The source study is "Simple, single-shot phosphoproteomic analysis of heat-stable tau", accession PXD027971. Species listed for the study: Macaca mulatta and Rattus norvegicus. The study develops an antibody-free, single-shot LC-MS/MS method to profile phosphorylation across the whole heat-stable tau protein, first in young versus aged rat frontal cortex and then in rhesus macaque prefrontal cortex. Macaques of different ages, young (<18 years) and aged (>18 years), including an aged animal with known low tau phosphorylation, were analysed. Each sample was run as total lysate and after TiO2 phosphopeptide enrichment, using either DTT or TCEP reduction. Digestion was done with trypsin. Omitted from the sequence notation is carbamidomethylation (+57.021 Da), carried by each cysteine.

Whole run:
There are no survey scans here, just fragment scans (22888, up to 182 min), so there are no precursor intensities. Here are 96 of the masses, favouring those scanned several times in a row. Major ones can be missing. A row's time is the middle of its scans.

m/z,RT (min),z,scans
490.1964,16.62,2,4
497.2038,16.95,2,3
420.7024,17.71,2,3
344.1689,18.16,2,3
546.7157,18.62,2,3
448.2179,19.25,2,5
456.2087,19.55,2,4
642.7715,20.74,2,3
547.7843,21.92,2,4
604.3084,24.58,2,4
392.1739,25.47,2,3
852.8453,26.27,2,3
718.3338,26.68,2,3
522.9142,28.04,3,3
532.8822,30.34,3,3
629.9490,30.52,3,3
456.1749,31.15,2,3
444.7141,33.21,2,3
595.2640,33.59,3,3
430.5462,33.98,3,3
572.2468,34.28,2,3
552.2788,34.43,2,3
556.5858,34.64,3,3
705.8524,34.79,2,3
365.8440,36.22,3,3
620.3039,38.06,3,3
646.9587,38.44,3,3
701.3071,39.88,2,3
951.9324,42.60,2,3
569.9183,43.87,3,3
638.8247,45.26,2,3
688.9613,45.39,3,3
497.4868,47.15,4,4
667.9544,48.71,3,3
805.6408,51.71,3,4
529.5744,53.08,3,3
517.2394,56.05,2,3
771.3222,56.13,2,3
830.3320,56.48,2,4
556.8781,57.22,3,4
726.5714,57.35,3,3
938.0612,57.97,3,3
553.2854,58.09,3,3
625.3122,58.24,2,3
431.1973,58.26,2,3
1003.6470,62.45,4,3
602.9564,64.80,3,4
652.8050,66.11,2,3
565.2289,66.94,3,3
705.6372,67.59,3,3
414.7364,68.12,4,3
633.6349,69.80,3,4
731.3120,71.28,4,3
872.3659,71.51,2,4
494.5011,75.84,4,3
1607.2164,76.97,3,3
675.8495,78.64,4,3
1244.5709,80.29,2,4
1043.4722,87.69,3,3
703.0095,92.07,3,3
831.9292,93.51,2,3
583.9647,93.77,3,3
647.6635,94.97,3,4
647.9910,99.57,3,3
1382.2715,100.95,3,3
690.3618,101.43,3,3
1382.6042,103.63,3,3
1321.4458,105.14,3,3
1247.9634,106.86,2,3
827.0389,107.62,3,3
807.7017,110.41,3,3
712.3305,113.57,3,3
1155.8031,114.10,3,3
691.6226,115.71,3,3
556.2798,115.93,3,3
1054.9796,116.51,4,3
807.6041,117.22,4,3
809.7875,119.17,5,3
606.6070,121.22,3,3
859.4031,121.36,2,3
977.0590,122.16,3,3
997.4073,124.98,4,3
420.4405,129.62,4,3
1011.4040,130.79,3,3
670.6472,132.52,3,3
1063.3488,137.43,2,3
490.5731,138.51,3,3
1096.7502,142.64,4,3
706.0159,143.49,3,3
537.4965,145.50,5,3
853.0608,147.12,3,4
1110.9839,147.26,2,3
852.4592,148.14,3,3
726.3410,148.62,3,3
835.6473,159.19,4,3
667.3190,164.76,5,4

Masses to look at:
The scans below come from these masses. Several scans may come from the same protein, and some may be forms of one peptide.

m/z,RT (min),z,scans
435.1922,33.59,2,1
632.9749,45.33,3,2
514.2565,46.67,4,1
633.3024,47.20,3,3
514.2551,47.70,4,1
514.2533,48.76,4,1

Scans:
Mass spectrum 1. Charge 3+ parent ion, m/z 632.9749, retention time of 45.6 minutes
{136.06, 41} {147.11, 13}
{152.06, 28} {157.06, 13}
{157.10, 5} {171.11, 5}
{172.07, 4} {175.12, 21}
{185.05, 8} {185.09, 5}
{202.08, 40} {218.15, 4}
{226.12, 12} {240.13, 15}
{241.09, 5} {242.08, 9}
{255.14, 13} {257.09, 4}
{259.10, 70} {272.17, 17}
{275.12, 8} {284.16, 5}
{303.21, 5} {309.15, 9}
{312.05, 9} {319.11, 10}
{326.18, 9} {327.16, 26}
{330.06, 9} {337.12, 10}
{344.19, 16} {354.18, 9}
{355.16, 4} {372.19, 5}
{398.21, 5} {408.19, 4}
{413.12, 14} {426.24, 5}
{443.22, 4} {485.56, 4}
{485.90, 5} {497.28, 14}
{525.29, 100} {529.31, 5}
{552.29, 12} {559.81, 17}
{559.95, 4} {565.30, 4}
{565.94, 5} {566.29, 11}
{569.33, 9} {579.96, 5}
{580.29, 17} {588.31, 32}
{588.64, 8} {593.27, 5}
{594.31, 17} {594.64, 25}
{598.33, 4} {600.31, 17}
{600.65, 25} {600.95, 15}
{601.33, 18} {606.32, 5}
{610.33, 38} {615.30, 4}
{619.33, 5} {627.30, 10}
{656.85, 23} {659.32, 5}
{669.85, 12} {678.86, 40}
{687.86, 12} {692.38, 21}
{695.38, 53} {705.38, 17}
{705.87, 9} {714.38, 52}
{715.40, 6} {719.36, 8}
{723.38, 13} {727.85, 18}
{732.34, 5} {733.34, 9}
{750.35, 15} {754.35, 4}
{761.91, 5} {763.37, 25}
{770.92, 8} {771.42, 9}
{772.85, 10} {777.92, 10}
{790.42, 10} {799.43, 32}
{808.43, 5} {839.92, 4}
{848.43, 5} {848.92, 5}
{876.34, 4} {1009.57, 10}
Assignment: SNGLAHTS(+79.97)PTRPTPQPR
Certainty: probable
Source protein: Palmdelphin (Palmd, Q4KM62, Rattus norvegicus)
Fragment annotation: y9 2+ (525.29), b3 (259.10), y6 (695.38), y13-H3PO4 2+ (714.38), y12-H3PO4 2+ (678.86), b2 (202.08), y11-H3PO4 2+ (610.33), y15-H3PO4 2+ (799.43), internal TPQ (327.16), y13 2+ (763.37), parent-H3PO4 3+ isotope (600.65), y1 (175.12), y12 2+ (727.85), parent-H3PO4 3+ (600.31), b6 (580.29), y2 (272.17), y10-H3PO4 2+ (559.81), a4 (344.19), b8-H3PO4 (750.35), y4 (497.28), y2-NH3 (255.14), internal PQ (226.12), a6 (552.29), parent-NH3 3+ (627.30), internal TPQ-H2O (309.15), b3-NH3 (242.08), b4-H2O (354.18), y14-H3PO4 2+ isotope (771.42), b2-NH3 (185.05), y14-H3PO4 2+ (770.92), y11 2+ (659.32), internal GL (171.11), y7 2+ (426.24), b4 (372.19), b3-H2O (241.09), y15 3+ (565.94), internal NG (172.07), b4-NH3 (355.16), b5 (443.22), y5 (598.33), y13-H2O 2+ (754.35)

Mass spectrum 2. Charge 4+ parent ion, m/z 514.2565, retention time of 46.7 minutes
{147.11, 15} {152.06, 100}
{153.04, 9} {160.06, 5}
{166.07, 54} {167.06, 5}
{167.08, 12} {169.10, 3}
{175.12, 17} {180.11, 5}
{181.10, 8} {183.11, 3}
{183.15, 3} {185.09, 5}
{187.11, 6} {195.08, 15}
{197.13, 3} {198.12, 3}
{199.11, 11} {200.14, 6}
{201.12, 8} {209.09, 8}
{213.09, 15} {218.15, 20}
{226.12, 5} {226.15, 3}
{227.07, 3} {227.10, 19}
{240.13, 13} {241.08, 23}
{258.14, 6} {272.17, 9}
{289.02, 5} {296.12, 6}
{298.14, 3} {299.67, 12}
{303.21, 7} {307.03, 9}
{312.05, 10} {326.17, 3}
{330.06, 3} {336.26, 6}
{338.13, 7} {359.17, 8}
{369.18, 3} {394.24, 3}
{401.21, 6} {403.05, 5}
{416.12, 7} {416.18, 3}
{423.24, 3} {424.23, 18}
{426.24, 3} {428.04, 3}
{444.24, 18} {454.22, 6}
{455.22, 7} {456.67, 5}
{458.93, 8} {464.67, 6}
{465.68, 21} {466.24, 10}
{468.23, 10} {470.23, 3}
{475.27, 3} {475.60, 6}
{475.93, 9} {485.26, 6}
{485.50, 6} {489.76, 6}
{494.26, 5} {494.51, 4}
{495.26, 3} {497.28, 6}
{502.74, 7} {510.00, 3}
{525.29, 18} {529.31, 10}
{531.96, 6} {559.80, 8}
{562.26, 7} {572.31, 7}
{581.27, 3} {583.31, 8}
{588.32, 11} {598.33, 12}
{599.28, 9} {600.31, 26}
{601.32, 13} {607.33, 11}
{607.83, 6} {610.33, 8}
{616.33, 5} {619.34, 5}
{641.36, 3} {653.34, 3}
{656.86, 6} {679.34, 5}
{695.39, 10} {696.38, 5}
Assignment: RSNGLAHTS(+79.97)PTRPTPQPR at M+1
Certainty: outside chance
Source protein: Palmdelphin (Palmd, Q4KM62, Rattus norvegicus), if the peptide is right
Fragment annotation: y9 2+ (525.29), y1 (175.12), y5 (598.33), y5 2+ (299.67), y6 (695.39), y2 (272.17), y10-H3PO4 2+ (559.80), y11-H3PO4 2+ (610.33), y4 (497.28)

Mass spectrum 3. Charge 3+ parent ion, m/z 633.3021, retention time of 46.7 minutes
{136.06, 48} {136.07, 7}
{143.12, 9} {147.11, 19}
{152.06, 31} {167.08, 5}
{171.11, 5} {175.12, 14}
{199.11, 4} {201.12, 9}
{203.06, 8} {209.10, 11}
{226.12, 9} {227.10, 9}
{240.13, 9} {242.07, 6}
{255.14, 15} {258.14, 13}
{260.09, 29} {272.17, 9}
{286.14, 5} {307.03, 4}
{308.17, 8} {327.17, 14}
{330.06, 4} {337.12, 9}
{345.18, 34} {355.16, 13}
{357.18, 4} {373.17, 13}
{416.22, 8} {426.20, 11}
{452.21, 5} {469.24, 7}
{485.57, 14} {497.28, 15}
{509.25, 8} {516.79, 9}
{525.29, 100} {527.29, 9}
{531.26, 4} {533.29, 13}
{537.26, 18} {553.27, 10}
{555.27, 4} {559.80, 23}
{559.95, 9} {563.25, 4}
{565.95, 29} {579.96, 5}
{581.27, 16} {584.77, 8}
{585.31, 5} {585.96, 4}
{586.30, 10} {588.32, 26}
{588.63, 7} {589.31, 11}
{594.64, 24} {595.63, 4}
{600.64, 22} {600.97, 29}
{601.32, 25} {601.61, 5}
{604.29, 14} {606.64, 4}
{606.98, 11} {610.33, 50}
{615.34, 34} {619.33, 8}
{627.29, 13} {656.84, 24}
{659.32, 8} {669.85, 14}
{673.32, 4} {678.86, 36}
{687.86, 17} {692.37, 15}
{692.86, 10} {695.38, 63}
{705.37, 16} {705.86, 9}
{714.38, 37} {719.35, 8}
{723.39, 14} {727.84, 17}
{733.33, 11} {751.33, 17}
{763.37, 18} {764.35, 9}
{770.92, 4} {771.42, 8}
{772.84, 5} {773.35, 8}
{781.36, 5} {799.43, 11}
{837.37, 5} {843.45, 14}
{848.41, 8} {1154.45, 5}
Against scan 1, this peptide measures about 0.98 Da heavier. Shared peaks include that scan's y2, y4, y6, y9 2+, y11 2+, y12 2+, y13 2+ and y15 3+. Moved by the same mass: scan 1's b2 to 203.06, b3 to 260.09, b4 to 373.17, b6 to 581.27.
Assignment: SN(+0.98)GLAHTS(+79.97)PTRPTPQPR
Certainty: probable
Source protein: Palmdelphin (Palmd, Q4KM62, Rattus norvegicus)
Fragment annotation: y9 2+ (525.29), y6 (695.38), y11-H3PO4 2+ (610.33), y13-H3PO4 2+ (714.38), y12-H3PO4 2+ (678.86), a4 (345.18), y15 3+ (565.95), b3 (260.09), y10-H3PO4 2+ (559.80), parent-H3PO4 3+ (600.64), y13 2+ (763.37), b8-H3PO4 (751.33), y12 2+ (727.84), b6 (581.27), y2-NH3 (255.14), y4 (497.28), y1 (175.12), internal TPQ (327.17), y16 3+ (604.29), parent-H2O 3+ (627.29), b4 (373.17), b4-H2O (355.16), b5-H2O (426.20), internal AH (209.10), y15-H3PO4 2+ (799.43), b11-H3PO4 2+ (553.27), internal PQ (226.12), internal GL-CO (143.12), y2 (272.17), y11 2+ (659.32), y15 2+ (848.41), y14-H3PO4 2+ isotope (771.42), b2 (203.06), b3-H2O (242.07), internal GL (171.11), internal N(+0.98)GL (286.14), y14-H3PO4 2+ (770.92), internal N(+0.98)GLA (357.18), b6-H2O (563.25), internal PT (199.11)

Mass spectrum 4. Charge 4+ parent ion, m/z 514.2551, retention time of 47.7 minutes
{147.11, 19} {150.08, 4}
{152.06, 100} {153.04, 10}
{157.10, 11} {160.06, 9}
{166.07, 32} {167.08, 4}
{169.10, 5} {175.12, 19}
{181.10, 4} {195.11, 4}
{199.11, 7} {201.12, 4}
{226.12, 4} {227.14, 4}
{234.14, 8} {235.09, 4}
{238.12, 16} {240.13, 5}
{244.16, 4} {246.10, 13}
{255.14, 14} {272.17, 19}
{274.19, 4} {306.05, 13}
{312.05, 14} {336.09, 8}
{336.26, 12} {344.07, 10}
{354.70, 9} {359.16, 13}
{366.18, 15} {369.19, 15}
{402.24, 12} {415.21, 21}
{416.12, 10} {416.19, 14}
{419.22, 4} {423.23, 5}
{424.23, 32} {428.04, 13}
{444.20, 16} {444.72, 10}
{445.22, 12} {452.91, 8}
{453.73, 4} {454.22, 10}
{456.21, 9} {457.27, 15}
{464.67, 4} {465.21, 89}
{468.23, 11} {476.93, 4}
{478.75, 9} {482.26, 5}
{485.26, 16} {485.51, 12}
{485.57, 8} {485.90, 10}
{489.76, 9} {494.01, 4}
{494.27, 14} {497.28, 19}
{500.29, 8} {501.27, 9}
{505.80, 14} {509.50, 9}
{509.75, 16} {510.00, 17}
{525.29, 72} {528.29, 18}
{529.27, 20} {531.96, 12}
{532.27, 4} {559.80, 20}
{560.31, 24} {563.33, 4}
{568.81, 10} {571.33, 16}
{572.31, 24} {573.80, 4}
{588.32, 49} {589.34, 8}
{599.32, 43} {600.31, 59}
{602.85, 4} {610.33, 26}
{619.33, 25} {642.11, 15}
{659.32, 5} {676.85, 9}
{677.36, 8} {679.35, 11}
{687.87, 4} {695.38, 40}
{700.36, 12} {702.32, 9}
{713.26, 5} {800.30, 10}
Against scan 3, the neutral mass is about 156.11 Da heavier. Recurring here: scan 3's y1, y2, y4, y6, y9 2+ and y11 2+. Shifted by that mass: that scan's b2 to 359.16 (b3 here), b3 to 416.19 (b4 here), b4 to 529.27 (b5 here).
Assignment: RSN(+0.98)GLAHT(+79.97)SPTRPTPQPR
Certainty: uncertain
Could also be: RSNGLAHTS(+79.97)PTRPTPQPR at M+1 [outside chance]
Source protein: Palmdelphin (Palmd, Q4KM62, Rattus norvegicus)
Fragment annotation (first sequence): y9 2+ (525.29), b6 (600.31), y6 (695.38), y11-H3PO4 2+ (610.33), y10-NH3 2+ (560.31), a6 (572.31), b5 (529.27), y10-H2O 2+ (559.80), y1 (175.12), y2 (272.17), y4 (497.28), parent-NH3 4+ (510.00), parent-H2O 4+ (509.75), b7 2+ (369.19), b4 (416.19), y2-NH3 (255.14), b3 (359.16), b9-H3PO4 2+ (454.22), y12 3+ isotope (485.90), y10 2+ (568.81), parent-H3PO4 4+ (489.76), a5 (501.27), y12 3+ (485.57), y11 2+ (659.32)

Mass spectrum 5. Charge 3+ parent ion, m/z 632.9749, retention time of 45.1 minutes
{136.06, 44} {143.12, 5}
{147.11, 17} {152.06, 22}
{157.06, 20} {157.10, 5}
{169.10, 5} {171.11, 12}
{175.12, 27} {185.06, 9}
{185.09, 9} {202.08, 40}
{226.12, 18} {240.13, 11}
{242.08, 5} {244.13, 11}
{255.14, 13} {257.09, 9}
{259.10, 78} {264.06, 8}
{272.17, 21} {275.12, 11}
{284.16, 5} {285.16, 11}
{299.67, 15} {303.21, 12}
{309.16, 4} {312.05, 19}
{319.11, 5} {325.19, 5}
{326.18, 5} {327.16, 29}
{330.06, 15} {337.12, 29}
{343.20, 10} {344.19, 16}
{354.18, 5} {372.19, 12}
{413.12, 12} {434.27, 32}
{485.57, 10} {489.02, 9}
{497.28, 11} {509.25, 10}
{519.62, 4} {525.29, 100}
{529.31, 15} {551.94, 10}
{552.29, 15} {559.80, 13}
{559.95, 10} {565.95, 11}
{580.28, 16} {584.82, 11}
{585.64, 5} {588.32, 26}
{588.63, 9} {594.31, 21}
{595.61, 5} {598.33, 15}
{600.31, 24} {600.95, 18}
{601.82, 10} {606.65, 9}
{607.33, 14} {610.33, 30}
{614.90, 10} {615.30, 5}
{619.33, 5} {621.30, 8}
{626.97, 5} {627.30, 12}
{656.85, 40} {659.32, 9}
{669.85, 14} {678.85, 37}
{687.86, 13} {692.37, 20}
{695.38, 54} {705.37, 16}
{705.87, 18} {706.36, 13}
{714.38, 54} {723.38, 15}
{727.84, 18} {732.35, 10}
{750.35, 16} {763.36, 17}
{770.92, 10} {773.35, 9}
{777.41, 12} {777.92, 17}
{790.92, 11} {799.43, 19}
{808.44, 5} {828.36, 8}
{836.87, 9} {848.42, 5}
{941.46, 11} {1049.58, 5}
The same precursor as scan 1. The peaks in common include that scan's y2, y4, y5, y6, y9 2+, y11 2+, y12 2+ and y13 2+.
Assignment: SNGLAHTS(+79.97)PTRPTPQPR
Certainty: secure
Source protein: Palmdelphin (Palmd, Q4KM62, Rattus norvegicus)
Fragment annotation: y9 2+ (525.29), b3 (259.10), y13-H3PO4 2+ (714.38), y6 (695.38), b2 (202.08), y12-H3PO4 2+ (678.85), y11-H3PO4 2+ (610.33), internal TPQ (327.16), y1 (175.12), parent-H3PO4 3+ (600.31), y2 (272.17), y15-H3PO4 2+ (799.43), internal PQ (226.12), y12 2+ (727.84), y13 2+ (763.36), a4 (344.19), b8-H3PO4 (750.35), b6 (580.28), a6 (552.29), y5 2+ (299.67), y5 (598.33), y10-H3PO4 2+ (559.80), y2-NH3 (255.14), parent-NH3 3+ (627.30), internal GL (171.11), b4 (372.19), y4 (497.28), y14-H3PO4 2+ (770.92), b2-NH3 (185.06), y11 2+ (659.32), b3-NH3 (242.08), internal GL-CO (143.12), y15 2+ (848.42), b4-H2O (354.18), parent-H2O 3+ (626.97), y9 (1049.58), internal TPQ-H2O (309.16)

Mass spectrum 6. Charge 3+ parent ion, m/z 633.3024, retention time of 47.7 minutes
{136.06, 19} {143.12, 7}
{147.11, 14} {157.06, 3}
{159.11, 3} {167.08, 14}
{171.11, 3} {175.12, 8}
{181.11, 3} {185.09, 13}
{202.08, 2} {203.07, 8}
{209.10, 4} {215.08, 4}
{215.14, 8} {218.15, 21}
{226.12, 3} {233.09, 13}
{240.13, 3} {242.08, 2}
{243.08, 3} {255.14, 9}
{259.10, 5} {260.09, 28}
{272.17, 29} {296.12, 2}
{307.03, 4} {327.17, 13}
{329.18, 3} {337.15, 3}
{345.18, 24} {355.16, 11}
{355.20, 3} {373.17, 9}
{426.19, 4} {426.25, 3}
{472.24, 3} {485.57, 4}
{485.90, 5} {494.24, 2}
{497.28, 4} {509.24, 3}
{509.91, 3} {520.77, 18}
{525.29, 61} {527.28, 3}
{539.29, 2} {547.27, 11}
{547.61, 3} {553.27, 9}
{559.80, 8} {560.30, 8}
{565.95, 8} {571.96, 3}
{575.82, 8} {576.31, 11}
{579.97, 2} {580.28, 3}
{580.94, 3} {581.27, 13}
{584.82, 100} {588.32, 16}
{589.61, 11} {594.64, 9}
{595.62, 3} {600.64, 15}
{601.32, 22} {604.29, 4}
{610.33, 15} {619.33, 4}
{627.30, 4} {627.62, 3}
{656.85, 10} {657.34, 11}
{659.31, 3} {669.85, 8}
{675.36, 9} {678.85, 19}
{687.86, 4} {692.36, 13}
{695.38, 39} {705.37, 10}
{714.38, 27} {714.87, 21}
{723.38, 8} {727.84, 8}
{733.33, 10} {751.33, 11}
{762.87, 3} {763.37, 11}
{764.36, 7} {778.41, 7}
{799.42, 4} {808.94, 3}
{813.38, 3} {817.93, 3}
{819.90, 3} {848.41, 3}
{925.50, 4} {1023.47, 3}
The same precursor as scan 3. A modification may sit on another residue here, which would move the fragments between the two sites. Recurring here: that scan's y6, y9 2+, y11 2+, y12 2+, y13 2+, y15 2+, y15 3+ and y16 3+.
Assignment: SN(+0.98)GLAHT(+79.97)SPTRPTPQPR
Certainty: probable
Source protein: Palmdelphin (Palmd, Q4KM62, Rattus norvegicus)
Fragment annotation: y9 2+ (525.29), y6 (695.38), y2 (272.17), b3 (260.09), y13-H3PO4 2+ (714.38), a4 (345.18), y12-H3PO4 2+ (678.85), parent-H3PO4 3+ (600.64), y11-H3PO4 2+ (610.33), b6 (581.27), internal TPQ (327.17), b8-H3PO4 (751.33), b4-H2O (355.16), y13 2+ (763.37), b4 (373.17), y2-NH3 (255.14), b11-H3PO4 2+ (553.27), b2 (203.07), y12 2+ (727.84), y10-NH3 2+ (560.30), y15 3+ (565.95), y1 (175.12), y10-H2O 2+ (559.80), parent-H2O 3+ (627.30), b5-H2O (426.19), y15-H3PO4 2+ (799.42), y4 (497.28), y16 3+ (604.29), y7 2+ (426.25), parent-NH3 3+ (627.62), y14 2+ (819.90), y15 2+ (848.41), y11 2+ (659.31), b3-H2O (242.08)

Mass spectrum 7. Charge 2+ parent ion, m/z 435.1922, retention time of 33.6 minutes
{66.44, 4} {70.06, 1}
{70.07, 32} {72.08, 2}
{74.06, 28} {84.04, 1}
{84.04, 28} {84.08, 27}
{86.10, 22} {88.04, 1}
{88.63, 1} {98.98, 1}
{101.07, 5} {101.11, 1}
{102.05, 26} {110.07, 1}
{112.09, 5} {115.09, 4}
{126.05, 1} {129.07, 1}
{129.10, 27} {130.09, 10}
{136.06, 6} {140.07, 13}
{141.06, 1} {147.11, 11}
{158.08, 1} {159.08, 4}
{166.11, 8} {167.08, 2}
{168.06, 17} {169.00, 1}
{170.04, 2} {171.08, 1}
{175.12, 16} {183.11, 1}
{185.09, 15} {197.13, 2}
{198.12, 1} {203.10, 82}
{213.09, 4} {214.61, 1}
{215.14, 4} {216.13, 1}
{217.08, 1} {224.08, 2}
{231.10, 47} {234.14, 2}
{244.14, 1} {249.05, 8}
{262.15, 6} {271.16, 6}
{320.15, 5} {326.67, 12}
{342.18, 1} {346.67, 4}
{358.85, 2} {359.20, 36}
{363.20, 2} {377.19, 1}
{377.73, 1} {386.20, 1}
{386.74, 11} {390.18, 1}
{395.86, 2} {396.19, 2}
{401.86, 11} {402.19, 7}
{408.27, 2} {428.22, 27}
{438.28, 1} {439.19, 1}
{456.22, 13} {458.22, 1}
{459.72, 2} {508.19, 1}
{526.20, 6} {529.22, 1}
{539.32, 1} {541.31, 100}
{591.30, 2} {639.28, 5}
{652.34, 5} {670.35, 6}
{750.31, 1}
Assignment: TELS(+79.97)PSR
Certainty: secure
Source protein: Palmdelphin (Palmd, Q4KM62, Rattus norvegicus)
Fragment annotation: y5-H3PO4 (541.31), a2 (203.10), b2 (231.10), y3 (359.20), P immonium (70.07), a1 (74.06), E-H2O immonium (84.04), y4-H3PO4 (428.22), E immonium (102.05), L/I immonium (86.10), y1 (175.12), internal PS (185.09), y6-H3PO4 (670.35), y5-H3PO4 2+ (271.16), y2 (262.15), y4 (526.20), R-NH3 immonium (112.09), y5 (639.28), y5 2+ (320.15), b2-H2O (213.09), internal PS-H2O (167.08), y4-H2O (508.19), y4-H3PO4 2+ (214.61), y6-H2O (750.31), parent-H3PO4 2+ (386.20), y3-NH3 (342.18), y2-H2O (244.14)

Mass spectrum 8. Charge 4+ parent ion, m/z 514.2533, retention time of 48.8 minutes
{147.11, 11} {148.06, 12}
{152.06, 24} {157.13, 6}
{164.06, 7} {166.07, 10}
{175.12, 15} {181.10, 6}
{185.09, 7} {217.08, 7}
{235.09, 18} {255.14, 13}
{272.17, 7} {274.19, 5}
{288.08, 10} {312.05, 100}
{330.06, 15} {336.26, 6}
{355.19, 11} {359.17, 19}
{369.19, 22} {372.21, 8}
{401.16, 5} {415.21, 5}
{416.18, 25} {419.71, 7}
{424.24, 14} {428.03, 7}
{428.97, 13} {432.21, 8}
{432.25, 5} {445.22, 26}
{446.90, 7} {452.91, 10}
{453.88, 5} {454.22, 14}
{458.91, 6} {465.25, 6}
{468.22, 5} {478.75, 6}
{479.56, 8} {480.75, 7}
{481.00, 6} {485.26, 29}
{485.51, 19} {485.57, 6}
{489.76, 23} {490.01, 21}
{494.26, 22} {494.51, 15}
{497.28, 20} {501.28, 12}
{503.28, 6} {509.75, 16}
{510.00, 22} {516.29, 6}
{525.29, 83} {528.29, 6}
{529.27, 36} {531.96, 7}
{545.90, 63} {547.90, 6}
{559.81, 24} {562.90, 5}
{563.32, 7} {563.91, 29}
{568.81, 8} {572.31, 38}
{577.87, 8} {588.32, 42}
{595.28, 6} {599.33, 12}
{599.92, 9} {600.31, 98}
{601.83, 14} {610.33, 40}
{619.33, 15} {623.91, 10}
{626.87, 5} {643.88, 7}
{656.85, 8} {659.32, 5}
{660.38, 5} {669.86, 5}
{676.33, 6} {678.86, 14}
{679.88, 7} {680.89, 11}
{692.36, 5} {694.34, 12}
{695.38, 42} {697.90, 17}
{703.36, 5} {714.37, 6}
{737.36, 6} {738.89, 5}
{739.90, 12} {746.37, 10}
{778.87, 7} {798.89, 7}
Relative to scan 6, this peptide measures about 156.10 Da heavier. The peaks in common include that scan's y1, y2, y4, y6, y9 2+ and y11 2+. Shifted by that mass: scan 6's b2 to 359.17 (b3 here), b3 to 416.18 (b4 here), b4 to 529.27 (b5 here), b6 to 737.36 (b7 here).
Assignment: RSN(+0.98)GLAHT(+79.97)SPTRPTPQPR
Certainty: probable
Source protein: Palmdelphin (Palmd, Q4KM62, Rattus norvegicus)
Fragment annotation: b6 (600.31), y9 2+ (525.29), y6 (695.38), y11-H3PO4 2+ (610.33), a6 (572.31), b5 (529.27), b4 (416.18), y10-H2O 2+ (559.81), parent-H3PO4 4+ (489.76), b7 2+ (369.19), parent-NH3 4+ (510.00), parent-H3PO4 4+ isotope (490.01), y4 (497.28), b3 (359.17), parent-H2O 4+ (509.75), y1 (175.12), b9-H3PO4 2+ (454.22), y12-H3PO4 2+ (678.86), y2-NH3 (255.14), a5 (501.28), y10 2+ (568.81), y2 (272.17), y12 3+ (485.57), y9-H2O 2+ (516.29), b7 (737.36), y13-H3PO4 2+ (714.37), b12 3+ (453.88), y11 2+ (659.32)

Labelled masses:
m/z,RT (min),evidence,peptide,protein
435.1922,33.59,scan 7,TELS(+79.97)PSR,Palmd
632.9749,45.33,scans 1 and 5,SNGLAHTS(+79.97)PTRPTPQPR,Palmd
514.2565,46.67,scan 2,RSNGLAHTS(+79.97)PTRPTPQPR at M+1 (only a guess),"Palmd, if the peptide is right"
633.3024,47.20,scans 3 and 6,SN(+0.98)GLAHTS(+79.97)PTRPTPQPR,Palmd
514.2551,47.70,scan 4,RSN(+0.98)GLAHT(+79.97)SPTRPTPQPR (modification uncertain),Palmd
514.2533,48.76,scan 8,RSN(+0.98)GLAHT(+79.97)SPTRPTPQPR,Palmd

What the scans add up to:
- Scans 1, 3, 4, 5, 6, 7 and 8: 3 peptides of Palmdelphin (Palmd, Q4KM62, Rattus norvegicus). These scans cover residues 314-331 and 368-374 of its 551 residues. Scan 2 may belong here too.